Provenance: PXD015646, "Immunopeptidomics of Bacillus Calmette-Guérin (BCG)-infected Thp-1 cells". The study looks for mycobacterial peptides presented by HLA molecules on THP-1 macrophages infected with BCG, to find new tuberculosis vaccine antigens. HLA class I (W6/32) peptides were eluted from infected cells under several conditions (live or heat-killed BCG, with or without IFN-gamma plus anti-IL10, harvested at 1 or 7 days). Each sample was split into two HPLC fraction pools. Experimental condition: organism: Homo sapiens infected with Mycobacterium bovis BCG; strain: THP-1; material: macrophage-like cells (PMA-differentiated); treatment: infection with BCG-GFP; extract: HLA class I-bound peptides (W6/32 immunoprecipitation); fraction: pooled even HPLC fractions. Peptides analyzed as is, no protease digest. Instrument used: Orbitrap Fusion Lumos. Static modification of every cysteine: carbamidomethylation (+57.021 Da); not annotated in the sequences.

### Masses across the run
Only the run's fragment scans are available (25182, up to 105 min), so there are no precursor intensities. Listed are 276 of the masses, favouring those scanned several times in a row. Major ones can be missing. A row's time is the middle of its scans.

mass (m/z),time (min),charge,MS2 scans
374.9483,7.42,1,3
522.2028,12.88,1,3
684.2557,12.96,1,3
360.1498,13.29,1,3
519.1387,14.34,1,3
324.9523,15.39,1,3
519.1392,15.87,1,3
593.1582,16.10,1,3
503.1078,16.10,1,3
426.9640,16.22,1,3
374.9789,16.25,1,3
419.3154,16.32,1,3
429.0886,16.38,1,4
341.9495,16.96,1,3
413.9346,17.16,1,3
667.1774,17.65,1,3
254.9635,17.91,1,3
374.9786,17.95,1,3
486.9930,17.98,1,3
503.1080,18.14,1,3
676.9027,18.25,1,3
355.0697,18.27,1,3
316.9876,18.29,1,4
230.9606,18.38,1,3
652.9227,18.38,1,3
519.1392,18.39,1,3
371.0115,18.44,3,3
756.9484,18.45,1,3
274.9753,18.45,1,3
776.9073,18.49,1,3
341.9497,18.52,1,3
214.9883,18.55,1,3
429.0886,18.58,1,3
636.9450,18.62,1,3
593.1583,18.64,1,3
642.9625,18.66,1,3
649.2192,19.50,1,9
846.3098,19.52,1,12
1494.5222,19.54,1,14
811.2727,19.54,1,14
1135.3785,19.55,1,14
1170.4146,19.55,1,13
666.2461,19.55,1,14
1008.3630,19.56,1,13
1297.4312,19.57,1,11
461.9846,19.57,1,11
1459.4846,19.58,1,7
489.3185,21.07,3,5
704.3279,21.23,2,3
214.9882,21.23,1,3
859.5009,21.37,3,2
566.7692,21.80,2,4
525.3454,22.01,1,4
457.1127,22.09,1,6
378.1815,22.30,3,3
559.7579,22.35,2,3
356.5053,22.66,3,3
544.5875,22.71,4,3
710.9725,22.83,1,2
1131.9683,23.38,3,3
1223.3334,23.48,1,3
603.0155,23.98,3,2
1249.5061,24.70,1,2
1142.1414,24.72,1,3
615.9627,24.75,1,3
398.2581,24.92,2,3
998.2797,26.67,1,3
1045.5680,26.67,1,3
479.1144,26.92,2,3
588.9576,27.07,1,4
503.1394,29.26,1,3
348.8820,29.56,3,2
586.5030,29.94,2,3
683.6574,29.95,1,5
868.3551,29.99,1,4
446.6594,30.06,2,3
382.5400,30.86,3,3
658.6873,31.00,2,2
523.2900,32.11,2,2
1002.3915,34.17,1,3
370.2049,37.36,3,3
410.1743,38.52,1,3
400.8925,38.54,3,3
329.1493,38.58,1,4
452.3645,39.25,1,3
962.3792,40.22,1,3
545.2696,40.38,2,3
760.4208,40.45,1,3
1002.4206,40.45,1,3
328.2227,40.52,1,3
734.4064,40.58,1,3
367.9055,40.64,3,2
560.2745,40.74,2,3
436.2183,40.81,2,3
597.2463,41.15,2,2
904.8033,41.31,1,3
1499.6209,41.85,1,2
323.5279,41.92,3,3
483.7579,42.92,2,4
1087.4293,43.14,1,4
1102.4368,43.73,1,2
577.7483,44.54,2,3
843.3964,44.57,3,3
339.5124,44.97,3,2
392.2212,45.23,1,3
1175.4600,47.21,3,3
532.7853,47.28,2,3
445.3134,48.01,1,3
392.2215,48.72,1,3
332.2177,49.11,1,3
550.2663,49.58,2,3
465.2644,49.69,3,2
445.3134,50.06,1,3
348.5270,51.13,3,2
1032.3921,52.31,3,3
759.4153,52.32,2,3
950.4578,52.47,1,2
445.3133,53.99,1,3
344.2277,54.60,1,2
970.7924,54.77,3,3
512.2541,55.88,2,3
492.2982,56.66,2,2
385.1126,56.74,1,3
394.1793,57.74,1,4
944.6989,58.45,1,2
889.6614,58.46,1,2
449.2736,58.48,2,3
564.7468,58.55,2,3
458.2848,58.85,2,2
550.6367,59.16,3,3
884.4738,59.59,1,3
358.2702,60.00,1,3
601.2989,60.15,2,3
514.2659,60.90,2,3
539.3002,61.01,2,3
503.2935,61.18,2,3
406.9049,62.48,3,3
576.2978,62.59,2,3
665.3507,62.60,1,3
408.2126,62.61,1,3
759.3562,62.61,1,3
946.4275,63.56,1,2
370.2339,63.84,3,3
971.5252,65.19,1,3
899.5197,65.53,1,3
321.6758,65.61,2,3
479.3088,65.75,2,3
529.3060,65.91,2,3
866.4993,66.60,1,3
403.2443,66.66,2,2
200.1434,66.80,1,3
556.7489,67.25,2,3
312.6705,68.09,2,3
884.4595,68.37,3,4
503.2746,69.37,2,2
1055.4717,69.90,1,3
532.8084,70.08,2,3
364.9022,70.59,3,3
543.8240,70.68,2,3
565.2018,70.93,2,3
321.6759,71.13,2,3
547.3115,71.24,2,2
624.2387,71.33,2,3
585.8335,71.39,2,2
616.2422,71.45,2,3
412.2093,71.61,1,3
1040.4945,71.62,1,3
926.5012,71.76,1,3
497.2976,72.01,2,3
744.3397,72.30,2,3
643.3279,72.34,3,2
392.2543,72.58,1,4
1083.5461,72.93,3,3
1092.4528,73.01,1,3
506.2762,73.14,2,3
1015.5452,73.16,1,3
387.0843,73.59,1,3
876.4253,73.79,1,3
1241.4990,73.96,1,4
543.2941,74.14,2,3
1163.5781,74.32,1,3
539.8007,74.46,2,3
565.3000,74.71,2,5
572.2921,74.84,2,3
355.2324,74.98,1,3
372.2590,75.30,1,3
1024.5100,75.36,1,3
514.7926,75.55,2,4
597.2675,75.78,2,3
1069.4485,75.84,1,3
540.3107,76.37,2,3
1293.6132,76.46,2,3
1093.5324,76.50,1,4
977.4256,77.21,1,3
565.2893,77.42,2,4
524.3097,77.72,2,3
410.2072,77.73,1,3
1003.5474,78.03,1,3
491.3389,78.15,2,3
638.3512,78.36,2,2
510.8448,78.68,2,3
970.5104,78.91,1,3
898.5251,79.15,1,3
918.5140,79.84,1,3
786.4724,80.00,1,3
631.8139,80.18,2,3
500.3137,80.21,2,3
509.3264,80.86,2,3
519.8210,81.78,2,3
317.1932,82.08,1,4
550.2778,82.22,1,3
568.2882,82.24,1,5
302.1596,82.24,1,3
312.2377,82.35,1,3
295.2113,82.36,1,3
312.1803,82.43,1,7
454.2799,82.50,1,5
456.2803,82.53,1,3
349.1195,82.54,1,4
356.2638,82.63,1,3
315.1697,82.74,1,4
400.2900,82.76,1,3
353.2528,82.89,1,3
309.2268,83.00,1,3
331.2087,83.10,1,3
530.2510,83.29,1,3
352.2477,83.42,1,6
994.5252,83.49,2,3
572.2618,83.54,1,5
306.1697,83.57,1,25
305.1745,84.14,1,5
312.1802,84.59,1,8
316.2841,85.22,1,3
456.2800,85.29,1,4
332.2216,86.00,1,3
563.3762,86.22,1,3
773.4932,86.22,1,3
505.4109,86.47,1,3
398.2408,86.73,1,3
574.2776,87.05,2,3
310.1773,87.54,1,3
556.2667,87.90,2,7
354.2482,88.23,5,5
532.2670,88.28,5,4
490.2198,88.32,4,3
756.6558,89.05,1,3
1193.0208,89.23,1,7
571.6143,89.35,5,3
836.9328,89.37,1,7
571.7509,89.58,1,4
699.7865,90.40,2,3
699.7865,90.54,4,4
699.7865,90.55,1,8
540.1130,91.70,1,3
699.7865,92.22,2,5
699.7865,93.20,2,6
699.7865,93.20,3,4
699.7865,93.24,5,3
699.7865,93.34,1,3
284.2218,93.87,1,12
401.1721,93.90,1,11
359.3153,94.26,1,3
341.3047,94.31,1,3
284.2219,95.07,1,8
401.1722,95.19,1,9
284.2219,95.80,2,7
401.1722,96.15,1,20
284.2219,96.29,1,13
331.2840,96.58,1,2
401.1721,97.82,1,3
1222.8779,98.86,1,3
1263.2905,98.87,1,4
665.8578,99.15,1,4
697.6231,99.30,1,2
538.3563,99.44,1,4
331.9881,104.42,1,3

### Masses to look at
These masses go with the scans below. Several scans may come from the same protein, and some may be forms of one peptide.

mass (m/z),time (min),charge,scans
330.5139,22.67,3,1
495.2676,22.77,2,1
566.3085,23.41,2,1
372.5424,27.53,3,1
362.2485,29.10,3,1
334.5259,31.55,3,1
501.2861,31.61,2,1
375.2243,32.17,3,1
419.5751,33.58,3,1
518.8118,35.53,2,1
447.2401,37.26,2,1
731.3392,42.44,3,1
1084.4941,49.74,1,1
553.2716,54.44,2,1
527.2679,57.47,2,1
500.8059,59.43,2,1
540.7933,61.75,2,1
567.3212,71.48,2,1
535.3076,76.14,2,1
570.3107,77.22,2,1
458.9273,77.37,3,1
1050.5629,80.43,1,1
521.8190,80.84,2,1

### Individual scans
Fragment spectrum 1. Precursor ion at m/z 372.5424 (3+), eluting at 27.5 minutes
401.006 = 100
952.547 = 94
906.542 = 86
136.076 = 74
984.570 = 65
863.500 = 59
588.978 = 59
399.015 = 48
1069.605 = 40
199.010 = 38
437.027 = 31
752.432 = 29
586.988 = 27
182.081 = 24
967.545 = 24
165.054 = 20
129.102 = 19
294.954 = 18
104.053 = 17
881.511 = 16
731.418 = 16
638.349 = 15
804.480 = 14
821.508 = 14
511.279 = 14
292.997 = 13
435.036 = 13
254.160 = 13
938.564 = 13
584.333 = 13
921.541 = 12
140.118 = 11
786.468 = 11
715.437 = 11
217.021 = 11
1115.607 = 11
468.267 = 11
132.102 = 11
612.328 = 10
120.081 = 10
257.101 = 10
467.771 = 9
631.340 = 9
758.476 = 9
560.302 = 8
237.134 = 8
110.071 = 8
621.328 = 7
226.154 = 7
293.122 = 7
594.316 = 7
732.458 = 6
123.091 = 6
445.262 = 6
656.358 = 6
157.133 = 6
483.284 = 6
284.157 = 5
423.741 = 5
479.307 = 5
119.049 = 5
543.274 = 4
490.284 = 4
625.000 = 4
Peak labels:
182.081,y1 +Y
731.418,y6
984.570,y8 +PR
638.349,b5
863.500,b7 +PK
467.771,b8^2 +A
967.545,y8-NH3
621.328,b5-NH3
423.741,b7-NH3^2
1115.607,precursor
479.307,int PRPK
732.458,int PRPRPK
104.053,immonium M
136.076,immonium Y
Shortlist:
* MPRPRPKAY: very high

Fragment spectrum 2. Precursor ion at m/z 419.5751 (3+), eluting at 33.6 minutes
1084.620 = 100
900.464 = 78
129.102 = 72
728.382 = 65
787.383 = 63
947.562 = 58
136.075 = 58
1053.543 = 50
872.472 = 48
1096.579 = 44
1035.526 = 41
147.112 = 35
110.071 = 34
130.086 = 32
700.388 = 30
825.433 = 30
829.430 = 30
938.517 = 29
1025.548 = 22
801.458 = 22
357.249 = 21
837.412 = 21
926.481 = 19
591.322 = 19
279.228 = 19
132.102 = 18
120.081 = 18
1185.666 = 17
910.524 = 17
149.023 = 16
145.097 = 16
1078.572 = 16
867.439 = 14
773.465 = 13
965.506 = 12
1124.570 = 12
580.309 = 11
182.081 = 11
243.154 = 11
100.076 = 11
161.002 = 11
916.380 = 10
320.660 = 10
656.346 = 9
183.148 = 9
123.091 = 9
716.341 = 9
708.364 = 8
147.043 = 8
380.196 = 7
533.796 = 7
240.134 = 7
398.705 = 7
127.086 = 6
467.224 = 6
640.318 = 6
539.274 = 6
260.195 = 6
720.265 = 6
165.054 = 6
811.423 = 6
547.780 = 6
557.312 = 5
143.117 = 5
Peak labels:
147.112,y1 +K
260.195,y2 +L
357.249,y3 +P
947.562,y8
1084.620,y9 +H
1185.666,y10 +T
640.318,b6
320.660,b6^2
787.383,b7 +F
900.464,b8 +I
129.102,y1-H2O
130.086,y1-NH3
145.097,a2
872.472,a8
110.071,immonium H
120.081,immonium F
Shortlist:
* ATHSSRFIPLK: very high

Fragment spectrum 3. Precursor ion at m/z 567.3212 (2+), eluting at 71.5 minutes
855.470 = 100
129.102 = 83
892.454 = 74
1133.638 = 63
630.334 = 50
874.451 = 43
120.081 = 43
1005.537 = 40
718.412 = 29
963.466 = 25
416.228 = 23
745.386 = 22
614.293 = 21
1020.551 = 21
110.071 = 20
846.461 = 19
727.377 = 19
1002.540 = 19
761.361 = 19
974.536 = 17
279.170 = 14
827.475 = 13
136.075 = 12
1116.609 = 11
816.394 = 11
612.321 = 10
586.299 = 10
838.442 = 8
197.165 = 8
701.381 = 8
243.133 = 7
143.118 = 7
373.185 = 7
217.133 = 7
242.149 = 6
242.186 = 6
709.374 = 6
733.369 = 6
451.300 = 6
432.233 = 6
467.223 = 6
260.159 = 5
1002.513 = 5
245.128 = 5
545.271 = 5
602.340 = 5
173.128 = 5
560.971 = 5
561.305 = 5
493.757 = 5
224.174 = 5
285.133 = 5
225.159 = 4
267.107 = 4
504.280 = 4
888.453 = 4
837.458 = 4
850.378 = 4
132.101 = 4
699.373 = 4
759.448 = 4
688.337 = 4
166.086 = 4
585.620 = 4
Peak labels:
132.101,y1 +L
279.170,y2 +F
416.228,y3 +H
545.271,y4 +E
745.386,y6 +SL
892.454,y7 +F
1005.537,y8 +L
242.186,b2 +KL
718.412,b6
855.470,b7 +H
1002.540,b8 +F
727.377,y6-H2O
874.451,y7-H2O
224.174,b2-H2O
225.159,b2-NH3
701.381,b6-NH3
837.458,b7-H2O
838.442,b7-NH3
827.475,a7
1133.638,precursor
243.133,int LE
267.107,int EH
285.133,int HF
467.223,int SLEH
110.071,immonium H
120.081,immonium F
Shortlist:
* KLFSLEHFL: very high

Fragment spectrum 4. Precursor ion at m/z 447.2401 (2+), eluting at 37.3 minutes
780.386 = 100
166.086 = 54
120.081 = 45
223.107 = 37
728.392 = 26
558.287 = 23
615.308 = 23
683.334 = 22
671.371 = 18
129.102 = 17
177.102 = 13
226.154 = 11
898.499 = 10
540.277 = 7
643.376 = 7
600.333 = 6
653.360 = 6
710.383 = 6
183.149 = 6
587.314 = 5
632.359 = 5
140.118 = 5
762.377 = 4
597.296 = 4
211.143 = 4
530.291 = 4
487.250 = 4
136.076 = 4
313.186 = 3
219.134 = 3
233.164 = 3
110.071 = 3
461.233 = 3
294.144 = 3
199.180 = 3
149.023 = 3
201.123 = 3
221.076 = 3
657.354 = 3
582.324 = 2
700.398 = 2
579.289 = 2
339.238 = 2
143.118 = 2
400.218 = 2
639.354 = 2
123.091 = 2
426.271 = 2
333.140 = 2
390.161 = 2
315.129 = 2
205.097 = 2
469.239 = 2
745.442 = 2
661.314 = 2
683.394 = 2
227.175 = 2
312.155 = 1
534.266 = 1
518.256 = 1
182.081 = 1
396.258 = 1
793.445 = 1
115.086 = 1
Peak labels:
166.086,y1 +F
223.107,y2 +G
294.144,y3 +A
683.334,y7
780.386,y8 +P
211.143,b2 +LP
339.238,b3 +K
426.271,b4 +S
600.333,b6 +SS
671.371,b7 +A
728.392,b8 +G
205.097,y2-H2O
762.377,y8-H2O
582.324,b6-H2O
653.360,b7-H2O
710.383,b8-H2O
183.149,a2
643.376,a7
700.398,a8
226.154,int PK
313.186,int PKS
333.140,int SSSA
400.218,int PKSS
487.250,int PKSSS
558.287,int PKSSSA
120.081,immonium F
Shortlist:
* LPKSSSAGF: very high

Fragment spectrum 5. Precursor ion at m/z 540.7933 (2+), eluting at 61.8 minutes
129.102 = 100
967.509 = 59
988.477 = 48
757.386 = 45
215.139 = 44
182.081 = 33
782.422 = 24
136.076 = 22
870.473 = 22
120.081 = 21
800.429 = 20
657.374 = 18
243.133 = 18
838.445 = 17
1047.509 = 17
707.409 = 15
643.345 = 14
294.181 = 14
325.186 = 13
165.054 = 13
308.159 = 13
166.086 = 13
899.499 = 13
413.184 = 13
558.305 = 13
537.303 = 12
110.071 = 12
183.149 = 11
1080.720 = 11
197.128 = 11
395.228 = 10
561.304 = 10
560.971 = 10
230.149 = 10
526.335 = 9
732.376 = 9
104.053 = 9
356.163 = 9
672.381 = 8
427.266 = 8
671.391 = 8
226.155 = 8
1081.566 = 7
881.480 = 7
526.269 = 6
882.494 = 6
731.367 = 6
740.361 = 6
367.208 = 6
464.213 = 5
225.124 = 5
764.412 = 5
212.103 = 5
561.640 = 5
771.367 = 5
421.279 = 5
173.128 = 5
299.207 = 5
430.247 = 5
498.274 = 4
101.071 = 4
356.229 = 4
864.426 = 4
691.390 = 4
Peak labels:
182.081,y1 +Y
537.303,y4 +KQV
707.409,y6 +GL
838.445,y7 +M
243.133,b2 +EL
672.381,b6
800.429,b7 +Q
899.499,b8 +V
225.124,b2-H2O
356.163,b3-H2O
413.184,b4-H2O
526.269,b5-H2O
782.422,b7-H2O
881.480,b8-H2O
215.139,a2
299.207,int GLK
356.229,int KQV
427.266,int GLKQ
430.247,int MGLK
101.071,immonium Q
104.053,immonium M
136.076,immonium Y
Shortlist:
* ELMGLKQVY: very high

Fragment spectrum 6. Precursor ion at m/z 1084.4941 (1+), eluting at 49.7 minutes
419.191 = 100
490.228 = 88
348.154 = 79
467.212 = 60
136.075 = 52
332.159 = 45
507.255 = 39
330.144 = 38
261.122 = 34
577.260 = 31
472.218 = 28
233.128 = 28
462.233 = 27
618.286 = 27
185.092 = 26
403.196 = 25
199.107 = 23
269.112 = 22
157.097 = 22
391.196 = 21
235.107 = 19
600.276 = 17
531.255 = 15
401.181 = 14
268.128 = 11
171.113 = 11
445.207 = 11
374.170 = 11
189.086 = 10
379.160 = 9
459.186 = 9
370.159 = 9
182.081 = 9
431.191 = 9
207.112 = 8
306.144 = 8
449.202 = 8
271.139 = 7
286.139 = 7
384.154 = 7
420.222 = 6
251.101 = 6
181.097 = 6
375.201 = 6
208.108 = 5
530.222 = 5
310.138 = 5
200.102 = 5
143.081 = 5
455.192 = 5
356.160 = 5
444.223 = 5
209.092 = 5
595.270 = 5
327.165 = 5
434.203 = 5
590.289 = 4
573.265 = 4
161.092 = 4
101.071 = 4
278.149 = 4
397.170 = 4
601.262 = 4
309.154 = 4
Peak labels:
182.081,y1 +Y
269.112,y2 +S
370.159,y3 +T
467.212,y4 +P
595.270,y5 +Q
185.092,b2 +SP
348.154,b3 +Y
419.191,b4 +A
490.228,b5 +A
618.286,b6 +Q
251.101,y2-H2O
449.202,y4-H2O
577.260,y5-H2O
472.218,b5-H2O
600.276,b6-H2O
601.262,b6-NH3
157.097,a2
391.196,a4
462.233,a5
590.289,a6
143.081,int AA
161.092,int TS-CO
171.113,int PT-CO
181.097,int PT-H2O
189.086,int TS
199.107,int PT
200.102,int AQ
207.112,int YA-CO
233.128,int PY-CO
235.107,int YA
261.122,int PY
268.128,int PTS-H2O
271.139,int AAQ
286.139,int PTS
306.144,int YAA
309.154,int QPT-H2O
327.165,int QPT
332.159,int PYA
403.196,int PYAA
434.203,int YAAQ
531.255,int PYAAQ
101.071,immonium Q
136.075,immonium Y
Shortlist:
* SPYAAQPTSY: very high

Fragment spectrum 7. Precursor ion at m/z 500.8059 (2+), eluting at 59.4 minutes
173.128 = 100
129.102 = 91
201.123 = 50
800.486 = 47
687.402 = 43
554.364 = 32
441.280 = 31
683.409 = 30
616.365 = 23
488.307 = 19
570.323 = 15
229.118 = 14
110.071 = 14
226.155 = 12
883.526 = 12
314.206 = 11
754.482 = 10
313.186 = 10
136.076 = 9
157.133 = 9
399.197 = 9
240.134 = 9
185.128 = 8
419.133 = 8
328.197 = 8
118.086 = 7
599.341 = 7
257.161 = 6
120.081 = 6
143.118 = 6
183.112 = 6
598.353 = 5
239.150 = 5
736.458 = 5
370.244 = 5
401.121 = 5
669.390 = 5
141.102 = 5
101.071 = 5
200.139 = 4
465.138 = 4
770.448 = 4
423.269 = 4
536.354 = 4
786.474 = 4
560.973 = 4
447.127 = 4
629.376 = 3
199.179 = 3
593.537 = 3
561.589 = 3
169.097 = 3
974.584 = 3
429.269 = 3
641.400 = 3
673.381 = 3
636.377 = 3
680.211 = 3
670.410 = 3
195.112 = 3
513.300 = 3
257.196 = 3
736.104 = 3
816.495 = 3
Peak labels:
118.086,y1 +V
488.307,y4 +KIE
616.365,y5 +Q
687.402,y6 +A
800.486,y7 +L
201.123,b2 +SL
314.206,b3 +L
513.300,b5 +AQ
641.400,b6 +K
754.482,b7 +I
883.526,b8 +E
229.118,y2-H2O
598.353,y5-H2O
599.341,y5-NH3
669.390,y6-H2O
183.112,b2-H2O
173.128,a2
157.133,int LA-CO
185.128,int LA
257.161,int QK
313.186,int LAQ
328.197,int AQK
370.244,int QKI
441.280,int LAQK
101.071,immonium Q
Shortlist:
* SLLAQKIEV: very high

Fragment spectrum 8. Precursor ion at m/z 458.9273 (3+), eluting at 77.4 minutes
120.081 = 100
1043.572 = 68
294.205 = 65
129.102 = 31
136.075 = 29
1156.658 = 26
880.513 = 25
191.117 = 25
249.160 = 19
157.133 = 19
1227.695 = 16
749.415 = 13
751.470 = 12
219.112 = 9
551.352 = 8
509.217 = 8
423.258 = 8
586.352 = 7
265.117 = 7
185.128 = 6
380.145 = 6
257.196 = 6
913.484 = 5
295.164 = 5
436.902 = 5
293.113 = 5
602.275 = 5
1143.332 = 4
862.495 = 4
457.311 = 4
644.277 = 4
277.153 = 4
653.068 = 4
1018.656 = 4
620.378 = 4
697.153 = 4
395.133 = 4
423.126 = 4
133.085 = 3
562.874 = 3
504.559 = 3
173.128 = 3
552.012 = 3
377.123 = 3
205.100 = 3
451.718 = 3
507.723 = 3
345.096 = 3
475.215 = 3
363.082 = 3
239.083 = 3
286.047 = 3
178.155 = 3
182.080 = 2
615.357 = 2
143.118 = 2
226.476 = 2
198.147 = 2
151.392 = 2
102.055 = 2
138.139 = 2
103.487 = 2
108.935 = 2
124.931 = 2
Peak labels:
295.164,y2 +YL
423.258,y3 +K
551.352,y4 +K
751.470,y6 +SL
880.513,y7 +E
1043.572,y8 +Y
1156.658,y9 +I
1227.695,y10 +A
219.112,b2 +FA
277.153,y2-H2O
862.495,y7-H2O
191.117,a2
157.133,int AI-CO
185.128,int AI
257.196,int KK
265.117,int YE-CO
293.113,int YE
380.145,int YES
457.311,int SLKK
102.055,immonium E
120.081,immonium F
136.075,immonium Y
Shortlist:
* FAIYESLKKYL: very high

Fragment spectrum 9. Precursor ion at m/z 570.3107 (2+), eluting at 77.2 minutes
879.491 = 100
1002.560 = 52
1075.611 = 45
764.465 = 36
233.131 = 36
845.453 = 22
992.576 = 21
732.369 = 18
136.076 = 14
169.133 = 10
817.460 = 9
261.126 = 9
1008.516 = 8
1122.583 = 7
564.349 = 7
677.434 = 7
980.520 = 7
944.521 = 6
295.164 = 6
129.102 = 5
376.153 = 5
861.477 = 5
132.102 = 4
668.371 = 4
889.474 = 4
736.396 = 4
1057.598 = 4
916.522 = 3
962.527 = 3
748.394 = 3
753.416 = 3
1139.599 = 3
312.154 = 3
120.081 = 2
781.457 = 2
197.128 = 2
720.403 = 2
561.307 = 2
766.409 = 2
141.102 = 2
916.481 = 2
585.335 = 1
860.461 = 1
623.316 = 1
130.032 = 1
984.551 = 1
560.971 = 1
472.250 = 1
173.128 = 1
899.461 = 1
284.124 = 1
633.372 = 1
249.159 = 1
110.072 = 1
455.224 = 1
Peak labels:
132.102,y1 +L
295.164,y2 +Y
564.349,y4 +RI
677.434,y5 +L
764.465,y6 +S
879.491,y7 +D
992.576,y8 +L
261.126,b2 +M[Oxidation]L
376.153,b3 +D
732.369,b6 +SLR
845.453,b7 +I
1008.516,b8 +Y
861.477,y7-H2O
197.128,b2-CH4SO
312.154,b3-CH4SO
668.371,b6-CH4SO
781.457,b7-CH4SO
944.521,b8-CH4SO
233.131,a2
817.460,a7
980.520,a8
561.307,precursor-H2O^2
472.250,int DSLR
136.076,immonium Y
Shortlist:
* M[Oxidation]LDSLRIYL: very high

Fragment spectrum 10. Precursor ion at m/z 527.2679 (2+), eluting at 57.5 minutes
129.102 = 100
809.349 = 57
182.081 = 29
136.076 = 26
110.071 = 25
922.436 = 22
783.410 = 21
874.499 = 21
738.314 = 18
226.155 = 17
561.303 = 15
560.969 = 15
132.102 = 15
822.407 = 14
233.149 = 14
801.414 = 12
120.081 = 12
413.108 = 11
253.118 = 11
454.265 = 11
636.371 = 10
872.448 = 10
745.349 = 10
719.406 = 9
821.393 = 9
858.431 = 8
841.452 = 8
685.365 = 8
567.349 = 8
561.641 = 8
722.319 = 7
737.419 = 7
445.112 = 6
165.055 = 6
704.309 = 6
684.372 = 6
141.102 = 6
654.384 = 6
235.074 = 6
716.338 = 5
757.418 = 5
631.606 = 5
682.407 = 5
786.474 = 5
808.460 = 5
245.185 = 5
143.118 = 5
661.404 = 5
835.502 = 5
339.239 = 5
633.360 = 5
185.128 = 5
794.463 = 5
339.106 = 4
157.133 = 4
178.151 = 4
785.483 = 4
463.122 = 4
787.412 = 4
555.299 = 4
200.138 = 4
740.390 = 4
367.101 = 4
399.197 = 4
Peak labels:
182.081,y1 +Y
253.118,y2 +A
841.452,y7
454.265,b4
567.349,b5 +L
654.384,b6 +S
801.414,b7 +M[Oxidation]
872.448,b8 +A
874.499,y8-CH4SO
636.371,b6-H2O
737.419,b7-CH4SO
783.410,b7-H2O
808.460,b8-CH4SO
339.239,int PKL
136.076,immonium Y
Shortlist:
* DPKLLSM[Oxidation]AY: very high

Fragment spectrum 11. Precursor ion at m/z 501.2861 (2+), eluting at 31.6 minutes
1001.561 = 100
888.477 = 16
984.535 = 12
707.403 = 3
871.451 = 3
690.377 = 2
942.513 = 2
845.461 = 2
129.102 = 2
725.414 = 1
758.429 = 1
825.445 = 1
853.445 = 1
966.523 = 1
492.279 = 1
Peak labels:
758.429,y6
845.461,y7 +S
707.403,b6
690.377,b6-NH3
853.445,b7-NH3
492.279,precursor-H2O^2
1001.561,precursor
Shortlist:
* RSHLGRYL: high

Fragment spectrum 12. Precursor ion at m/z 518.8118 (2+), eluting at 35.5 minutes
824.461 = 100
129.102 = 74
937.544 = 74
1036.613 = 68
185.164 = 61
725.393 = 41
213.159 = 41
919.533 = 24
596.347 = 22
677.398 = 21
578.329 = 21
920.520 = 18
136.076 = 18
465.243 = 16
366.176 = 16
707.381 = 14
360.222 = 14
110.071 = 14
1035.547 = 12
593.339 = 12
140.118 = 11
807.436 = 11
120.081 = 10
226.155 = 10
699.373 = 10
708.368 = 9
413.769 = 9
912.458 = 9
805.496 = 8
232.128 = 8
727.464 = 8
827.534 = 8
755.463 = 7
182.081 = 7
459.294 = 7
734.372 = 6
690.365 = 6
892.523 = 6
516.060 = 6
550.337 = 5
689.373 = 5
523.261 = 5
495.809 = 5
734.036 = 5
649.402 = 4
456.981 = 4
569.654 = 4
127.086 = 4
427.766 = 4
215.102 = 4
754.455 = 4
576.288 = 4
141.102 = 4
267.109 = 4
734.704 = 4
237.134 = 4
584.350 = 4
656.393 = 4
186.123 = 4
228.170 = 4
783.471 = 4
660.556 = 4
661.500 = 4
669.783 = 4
Peak labels:
232.128,y2 +NV
360.222,y3 +K
459.294,y4 +V
596.347,y5 +H
725.393,y6 +E
824.461,y7 +V
937.544,y8 +L
213.159,b2 +VL
578.329,b5 +VEH
677.398,b6 +V
805.496,b7 +K
919.533,b8 +N
215.102,y2-NH3
707.381,y6-H2O
708.368,y6-NH3
807.436,y7-NH3
920.520,y8-NH3
185.164,a2
550.337,a5
649.402,a6
1036.613,precursor
228.170,int VK
237.134,int HV
267.109,int EH
366.176,int VEH
465.243,int VEHV
110.071,immonium H
Shortlist:
* VLVEHVKNV: very high

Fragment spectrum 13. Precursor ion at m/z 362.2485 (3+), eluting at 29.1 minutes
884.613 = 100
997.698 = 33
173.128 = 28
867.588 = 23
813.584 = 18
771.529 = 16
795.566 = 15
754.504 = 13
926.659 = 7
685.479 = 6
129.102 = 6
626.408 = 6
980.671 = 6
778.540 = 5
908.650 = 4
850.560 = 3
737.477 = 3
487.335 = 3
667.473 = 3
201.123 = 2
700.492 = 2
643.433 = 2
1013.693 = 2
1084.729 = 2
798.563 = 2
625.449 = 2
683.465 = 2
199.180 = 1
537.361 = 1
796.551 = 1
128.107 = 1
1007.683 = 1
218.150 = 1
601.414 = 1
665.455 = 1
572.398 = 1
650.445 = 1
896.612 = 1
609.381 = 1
Peak labels:
218.150,y2 +KA
487.335,y4 +LR
643.433,y5 +R
771.529,y6 +K
884.613,y7 +L
997.698,y8 +L
201.123,b2 +SL
867.588,b7
626.408,y5-NH3
754.504,y6-NH3
980.671,y8-NH3
850.560,b7-NH3
173.128,a2
1084.729,precursor
Shortlist:
* SLLKRLRKA: very high

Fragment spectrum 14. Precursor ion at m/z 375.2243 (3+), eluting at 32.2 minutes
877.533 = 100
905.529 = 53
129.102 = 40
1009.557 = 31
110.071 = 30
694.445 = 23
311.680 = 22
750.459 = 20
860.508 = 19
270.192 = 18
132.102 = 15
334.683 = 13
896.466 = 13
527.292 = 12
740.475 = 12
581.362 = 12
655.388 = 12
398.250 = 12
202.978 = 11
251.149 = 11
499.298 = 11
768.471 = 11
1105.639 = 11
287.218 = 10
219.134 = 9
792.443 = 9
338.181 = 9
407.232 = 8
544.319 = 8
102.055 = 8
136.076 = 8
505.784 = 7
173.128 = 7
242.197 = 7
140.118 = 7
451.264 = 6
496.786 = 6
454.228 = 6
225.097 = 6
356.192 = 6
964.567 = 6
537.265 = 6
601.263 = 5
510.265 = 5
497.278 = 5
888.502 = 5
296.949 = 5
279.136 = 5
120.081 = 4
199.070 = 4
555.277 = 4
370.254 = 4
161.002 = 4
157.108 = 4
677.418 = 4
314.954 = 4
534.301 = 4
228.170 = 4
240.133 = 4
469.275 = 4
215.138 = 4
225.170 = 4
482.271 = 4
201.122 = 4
Peak labels:
132.102,y1 +L
219.134,y2 +S
356.192,y3 +H
469.275,y4 +L
270.192,b2 +RL
398.250,b3 +Q
527.292,b4 +E
655.388,b5 +K
768.471,b6 +L
905.529,b7 +H
496.786,b8^2 +S
201.122,y2-H2O
338.181,y3-H2O
451.264,y4-H2O
510.265,b4-NH3
750.459,b6-H2O
888.502,b7-NH3
242.197,a2
370.254,a3
499.298,a4
740.475,a6
877.533,a7
102.055,immonium E
110.071,immonium H
Shortlist:
* RLQEKLHSL: very high

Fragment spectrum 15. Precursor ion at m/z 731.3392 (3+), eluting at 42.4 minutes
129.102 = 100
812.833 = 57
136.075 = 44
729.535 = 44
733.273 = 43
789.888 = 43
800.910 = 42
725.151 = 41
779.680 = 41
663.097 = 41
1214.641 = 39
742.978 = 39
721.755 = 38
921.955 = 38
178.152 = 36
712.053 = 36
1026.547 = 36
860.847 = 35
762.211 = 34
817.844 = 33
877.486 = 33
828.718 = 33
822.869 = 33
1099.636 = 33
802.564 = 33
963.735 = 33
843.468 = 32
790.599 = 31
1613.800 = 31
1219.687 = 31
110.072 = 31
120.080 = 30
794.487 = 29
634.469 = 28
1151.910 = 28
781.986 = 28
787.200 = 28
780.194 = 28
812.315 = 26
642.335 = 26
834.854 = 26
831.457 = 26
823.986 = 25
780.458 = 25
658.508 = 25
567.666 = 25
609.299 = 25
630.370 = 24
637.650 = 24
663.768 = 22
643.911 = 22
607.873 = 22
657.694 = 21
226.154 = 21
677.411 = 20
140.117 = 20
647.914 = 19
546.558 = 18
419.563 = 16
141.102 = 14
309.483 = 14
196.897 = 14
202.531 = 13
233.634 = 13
Peak labels: none made
Shortlist: no reliable match

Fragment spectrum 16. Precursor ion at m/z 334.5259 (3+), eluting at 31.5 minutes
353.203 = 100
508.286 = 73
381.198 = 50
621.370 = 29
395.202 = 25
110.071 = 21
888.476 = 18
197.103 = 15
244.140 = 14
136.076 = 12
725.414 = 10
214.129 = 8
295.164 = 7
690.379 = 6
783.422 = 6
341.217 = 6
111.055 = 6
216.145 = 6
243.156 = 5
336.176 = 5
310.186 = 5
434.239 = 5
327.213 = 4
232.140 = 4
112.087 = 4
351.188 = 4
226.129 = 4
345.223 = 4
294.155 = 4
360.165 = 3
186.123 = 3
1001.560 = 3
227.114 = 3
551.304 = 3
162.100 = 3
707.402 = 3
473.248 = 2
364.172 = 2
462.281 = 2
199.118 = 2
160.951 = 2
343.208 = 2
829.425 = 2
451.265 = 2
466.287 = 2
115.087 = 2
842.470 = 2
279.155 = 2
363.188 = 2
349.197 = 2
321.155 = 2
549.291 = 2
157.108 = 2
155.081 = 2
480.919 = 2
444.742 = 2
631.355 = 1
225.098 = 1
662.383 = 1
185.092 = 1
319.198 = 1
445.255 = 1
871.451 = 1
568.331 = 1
Peak labels:
295.164,y2 +YL
451.265,y3 +R
508.286,y4 +G
621.370,y5 +L
244.140,b2 +RS
381.198,b3 +H
551.304,b5 +LG
707.402,b6 +R
434.239,y3-NH3
226.129,b2-H2O
227.114,b2-NH3
363.188,b3-H2O
364.172,b3-NH3
690.379,b6-NH3
216.145,a2
353.203,a3
1001.560,precursor
197.103,int SH-CO
214.129,int GR
225.098,int SH
327.213,int LGR
395.202,int SHLG
110.071,immonium H
112.087,immonium R-NH3
136.076,immonium Y
Shortlist:
* RSHLGRYL: very high

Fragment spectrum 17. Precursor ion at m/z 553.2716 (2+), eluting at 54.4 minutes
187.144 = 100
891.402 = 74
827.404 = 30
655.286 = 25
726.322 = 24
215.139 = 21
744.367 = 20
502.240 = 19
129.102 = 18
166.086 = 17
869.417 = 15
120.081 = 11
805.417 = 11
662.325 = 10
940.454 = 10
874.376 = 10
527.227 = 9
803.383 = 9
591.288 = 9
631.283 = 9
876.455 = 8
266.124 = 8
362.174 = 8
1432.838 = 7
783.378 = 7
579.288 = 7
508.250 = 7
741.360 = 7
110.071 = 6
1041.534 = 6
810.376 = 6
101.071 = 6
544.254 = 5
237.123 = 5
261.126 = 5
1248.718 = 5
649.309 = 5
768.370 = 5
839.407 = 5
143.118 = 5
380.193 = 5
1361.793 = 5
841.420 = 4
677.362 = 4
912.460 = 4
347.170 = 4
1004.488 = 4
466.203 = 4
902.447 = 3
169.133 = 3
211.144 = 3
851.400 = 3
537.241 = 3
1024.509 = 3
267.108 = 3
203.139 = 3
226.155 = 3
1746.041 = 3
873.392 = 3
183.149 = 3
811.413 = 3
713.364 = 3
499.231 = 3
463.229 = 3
Peak labels:
166.086,y1 +F
237.123,y2 +A
502.240,y4 +HQ
631.283,y5 +E
744.367,y6 +L
891.402,y7 +M[Oxidation]
1004.488,y8 +L
215.139,b2 +TL
362.174,b3 +M[Oxidation]
741.360,b6 +LEH
869.417,b7 +Q
940.454,b8 +A
347.170,y3-H2O
827.404,y7-CH4SO
873.392,y7-H2O
874.376,y7-NH3
677.362,b6-CH4SO
805.417,b7-CH4SO
851.400,b7-H2O
876.455,b8-CH4SO
187.144,a2
713.364,a6
841.420,a7
912.460,a8
261.126,int LM[Oxidation]
266.124,int HQ
267.108,int EH
380.193,int LEH
466.203,int EHQA
508.250,int LEHQ
527.227,int M[Oxidation]LEH
101.071,immonium Q
110.071,immonium H
120.081,immonium F
Shortlist:
* TLM[Oxidation]LEHQAF: very high

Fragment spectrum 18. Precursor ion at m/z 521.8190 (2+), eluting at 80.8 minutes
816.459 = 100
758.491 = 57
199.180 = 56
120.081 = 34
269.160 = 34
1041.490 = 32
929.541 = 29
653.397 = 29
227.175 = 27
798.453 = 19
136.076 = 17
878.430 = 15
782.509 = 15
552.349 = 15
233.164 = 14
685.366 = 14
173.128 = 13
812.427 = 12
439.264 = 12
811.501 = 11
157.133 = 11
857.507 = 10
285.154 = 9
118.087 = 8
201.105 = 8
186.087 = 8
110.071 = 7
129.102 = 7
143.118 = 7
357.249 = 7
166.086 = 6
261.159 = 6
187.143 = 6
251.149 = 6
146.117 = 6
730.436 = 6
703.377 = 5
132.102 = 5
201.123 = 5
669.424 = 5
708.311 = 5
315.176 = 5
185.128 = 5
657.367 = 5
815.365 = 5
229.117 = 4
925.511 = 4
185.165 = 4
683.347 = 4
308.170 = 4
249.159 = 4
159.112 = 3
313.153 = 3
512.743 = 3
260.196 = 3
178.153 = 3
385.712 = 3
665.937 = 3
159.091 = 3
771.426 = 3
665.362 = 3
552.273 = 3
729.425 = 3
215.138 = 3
Peak labels:
132.102,y1 +L
269.160,y2 +H
439.264,y4 +GL
552.349,y5 +L
653.397,y6 +T
816.459,y7 +Y
929.541,y8 +L
227.175,b2 +IL
251.149,y2-H2O
798.453,y7-H2O
199.180,a2
187.143,int TL-CO
215.138,int TL
308.170,int GLH
110.071,immonium H
136.076,immonium Y
Shortlist:
* ILYTLGLHL: very high

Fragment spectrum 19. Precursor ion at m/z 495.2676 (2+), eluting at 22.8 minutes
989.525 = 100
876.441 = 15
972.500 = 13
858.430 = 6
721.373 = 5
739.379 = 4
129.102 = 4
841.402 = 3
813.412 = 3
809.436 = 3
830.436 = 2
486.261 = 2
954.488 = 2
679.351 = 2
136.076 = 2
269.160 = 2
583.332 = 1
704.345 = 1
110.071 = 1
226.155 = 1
Peak labels:
269.160,y2 +HL
583.332,y5 +TGR
721.373,b6
858.430,b7 +H
809.436,y7-NH3
704.345,b6-NH3
841.402,b7-NH3
830.436,a7
486.261,precursor-H2O^2
989.525,precursor
110.071,immonium H
136.076,immonium Y
Shortlist:
* YSRTGRHL: high

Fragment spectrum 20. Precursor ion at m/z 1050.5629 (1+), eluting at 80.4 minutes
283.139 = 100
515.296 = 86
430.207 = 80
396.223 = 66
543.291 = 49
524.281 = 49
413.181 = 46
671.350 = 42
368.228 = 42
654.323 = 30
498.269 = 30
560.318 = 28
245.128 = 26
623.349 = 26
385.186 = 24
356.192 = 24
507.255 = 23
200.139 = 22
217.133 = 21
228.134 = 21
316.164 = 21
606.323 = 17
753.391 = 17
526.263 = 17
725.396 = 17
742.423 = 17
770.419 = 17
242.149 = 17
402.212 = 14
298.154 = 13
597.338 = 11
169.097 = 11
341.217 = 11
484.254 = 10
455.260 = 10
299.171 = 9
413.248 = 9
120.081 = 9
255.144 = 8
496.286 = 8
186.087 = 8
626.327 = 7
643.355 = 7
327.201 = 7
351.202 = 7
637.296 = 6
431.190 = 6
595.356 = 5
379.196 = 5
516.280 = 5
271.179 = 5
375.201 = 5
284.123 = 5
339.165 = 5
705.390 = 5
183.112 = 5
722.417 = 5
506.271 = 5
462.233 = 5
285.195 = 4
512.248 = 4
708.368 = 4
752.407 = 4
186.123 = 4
Peak labels:
245.128,b2 +FP
316.164,b3 +A
430.207,b4 +N
543.291,b5 +I
671.350,b6 +Q
770.419,b7 +V
413.181,b4-NH3
526.263,b5-NH3
654.323,b6-NH3
752.407,b7-H2O
753.391,b7-NH3
217.133,a2
402.212,a4
515.296,a5
643.355,a6
742.423,a7
283.139,int PAN
299.171,int ANI
327.201,int QVV
341.217,int IQV
356.192,int NIQ
396.223,int PANI
455.260,int NIQV
524.281,int PANIQ
623.349,int PANIQV
120.081,immonium F
Shortlist:
* FPANIQVVY: very high

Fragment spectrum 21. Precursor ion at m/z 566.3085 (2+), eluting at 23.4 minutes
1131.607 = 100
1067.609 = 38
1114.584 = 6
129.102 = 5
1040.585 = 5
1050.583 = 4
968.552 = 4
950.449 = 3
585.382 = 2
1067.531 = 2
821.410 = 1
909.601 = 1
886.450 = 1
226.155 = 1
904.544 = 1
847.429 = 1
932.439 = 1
Peak labels:
1131.607,precursor
Shortlist:
* M[Oxidation]PRPRPKAY: low

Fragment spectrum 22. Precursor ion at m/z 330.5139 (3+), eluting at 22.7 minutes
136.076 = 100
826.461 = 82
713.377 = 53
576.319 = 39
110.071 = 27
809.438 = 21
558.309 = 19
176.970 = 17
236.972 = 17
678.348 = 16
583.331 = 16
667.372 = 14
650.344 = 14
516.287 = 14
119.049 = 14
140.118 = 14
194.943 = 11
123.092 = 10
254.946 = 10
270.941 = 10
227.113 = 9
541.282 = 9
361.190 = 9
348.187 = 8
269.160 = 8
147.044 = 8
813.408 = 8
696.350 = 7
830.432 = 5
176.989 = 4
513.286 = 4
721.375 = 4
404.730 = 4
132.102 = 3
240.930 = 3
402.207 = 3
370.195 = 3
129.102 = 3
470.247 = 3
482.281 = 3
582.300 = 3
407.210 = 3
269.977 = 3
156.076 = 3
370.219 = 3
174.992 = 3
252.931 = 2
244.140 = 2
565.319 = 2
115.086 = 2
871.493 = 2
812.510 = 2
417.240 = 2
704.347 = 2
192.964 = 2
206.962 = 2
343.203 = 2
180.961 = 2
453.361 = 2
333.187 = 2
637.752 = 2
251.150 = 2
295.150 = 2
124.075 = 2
The same neutral mass as scan 19, at another charge and at about the same time. Recurring here: scan 19's b6, y2 and y5.
Peak labels:
132.102,y1 +L
269.160,y2 +H
482.281,y4 +GR
583.331,y5 +T
370.219,y6^2 +R
826.461,y7 +S
721.375,b6
361.190,b6^2
251.150,y2-H2O
565.319,y5-H2O
809.438,y7-NH3
404.730,y7-H2O^2
704.347,b6-NH3
244.140,int SR
402.207,int SRTG
110.071,immonium H
136.076,immonium Y
Shortlist:
* YSRTGRHL: very high

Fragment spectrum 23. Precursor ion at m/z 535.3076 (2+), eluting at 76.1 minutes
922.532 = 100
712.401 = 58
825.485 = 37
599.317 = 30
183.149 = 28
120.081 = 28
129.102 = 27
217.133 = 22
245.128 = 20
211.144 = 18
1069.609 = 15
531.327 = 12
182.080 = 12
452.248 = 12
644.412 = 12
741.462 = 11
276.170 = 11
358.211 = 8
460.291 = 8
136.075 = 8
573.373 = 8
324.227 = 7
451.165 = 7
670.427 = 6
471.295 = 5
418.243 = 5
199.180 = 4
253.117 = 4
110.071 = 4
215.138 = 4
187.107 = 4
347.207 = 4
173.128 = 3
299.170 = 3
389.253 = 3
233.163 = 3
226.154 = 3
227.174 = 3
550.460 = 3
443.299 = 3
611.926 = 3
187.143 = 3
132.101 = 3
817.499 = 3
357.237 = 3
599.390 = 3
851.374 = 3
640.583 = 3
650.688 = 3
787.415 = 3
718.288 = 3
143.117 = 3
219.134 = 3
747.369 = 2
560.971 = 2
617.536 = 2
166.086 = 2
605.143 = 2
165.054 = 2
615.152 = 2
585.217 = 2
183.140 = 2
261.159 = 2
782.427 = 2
Peak labels:
182.080,y1 +Y
253.117,y2 +A
452.248,y4 +KA
599.317,y5 +F
712.401,y6 +I
825.485,y7 +I
922.532,y8 +P
245.128,b2 +FP
358.211,b3 +I
471.295,b4 +I
817.499,b7 +FKA
217.133,a2
443.299,a4
1069.609,precursor
183.149,int PI-CO
199.180,int II-CO
211.144,int PI
227.174,int II
233.163,int IF-CO
261.159,int IF
276.170,int FK
324.227,int PII
347.207,int FKA
389.253,int IFK
418.243,int FKAA
460.291,int IFKA
599.390,int PIIFK
670.427,int PIIFKA
120.081,immonium F
136.075,immonium Y
Shortlist:
* FPIIFKAAY: very high

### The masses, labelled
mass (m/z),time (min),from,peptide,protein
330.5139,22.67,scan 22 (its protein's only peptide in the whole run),YSRTGRHL,WDR46 (rests on one peptide)
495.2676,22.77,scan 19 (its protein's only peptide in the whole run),YSRTGRHL,WDR46 (rests on one peptide)
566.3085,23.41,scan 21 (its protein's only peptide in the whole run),M[Oxidation]PRPRPKAY (uncertain),"CLDN23, if the peptide is right (rests on one peptide)"
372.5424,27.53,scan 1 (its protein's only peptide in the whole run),MPRPRPKAY,CLDN23 (rests on one peptide)
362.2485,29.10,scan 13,SLLKRLRKA,RPS15
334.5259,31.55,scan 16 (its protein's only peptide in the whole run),RSHLGRYL,FSCN1 (rests on one peptide)
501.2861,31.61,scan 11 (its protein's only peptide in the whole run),RSHLGRYL,FSCN1 (rests on one peptide)
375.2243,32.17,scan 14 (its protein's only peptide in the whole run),RLQEKLHSL,LEKR1 (rests on one peptide)
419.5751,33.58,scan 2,ATHSSRFIPLK,RPS15
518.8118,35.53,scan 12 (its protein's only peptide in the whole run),VLVEHVKNV,ENPP4 (rests on one peptide)
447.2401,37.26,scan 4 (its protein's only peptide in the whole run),LPKSSSAGF,NUP153 (rests on one peptide)
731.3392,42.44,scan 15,no label,-
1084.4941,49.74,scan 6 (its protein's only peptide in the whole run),SPYAAQPTSY,GLB1 (rests on one peptide)
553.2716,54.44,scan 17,TLM[Oxidation]LEHQAF,TRRAP
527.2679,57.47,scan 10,DPKLLSM[Oxidation]AY,ECPAS
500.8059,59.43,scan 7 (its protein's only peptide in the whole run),SLLAQKIEV,AP2M1 (rests on one peptide)
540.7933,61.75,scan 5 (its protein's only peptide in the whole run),ELMGLKQVY,NRM (rests on one peptide)
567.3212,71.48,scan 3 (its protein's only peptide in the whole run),KLFSLEHFL,IRF5 (rests on one peptide)
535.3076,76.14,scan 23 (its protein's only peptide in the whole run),FPIIFKAAY,PC (rests on one peptide)
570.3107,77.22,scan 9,M[Oxidation]LDSLRIYL,TRRAP
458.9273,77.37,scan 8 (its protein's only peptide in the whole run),FAIYESLKKYL,SLC25A33 (rests on one peptide)
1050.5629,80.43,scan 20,FPANIQVVY,ECPAS
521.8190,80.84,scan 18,ILYTLGLHL,CCAR1

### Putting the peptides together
- Scans 2 and 13: 2 peptides of Small ribosomal subunit protein uS19 (RPS15, P62841, Homo sapiens). These scans cover residues 55-63 and 135-145 of its 145 residues.
- Scans 9 and 17: 2 peptides of Transformation/transcription domain-associated protein (TRRAP, Q9Y4A5, Homo sapiens). These scans cover residues 1824-1832 and 2707-2715 of its 3859 residues.
- Scans 10 and 20: 2 peptides of Proteasome adapter and scaffold protein ECM29 (ECPAS, Q5VYK3, Homo sapiens). These scans cover residues 351-359 and 412-420 of its 1845 residues.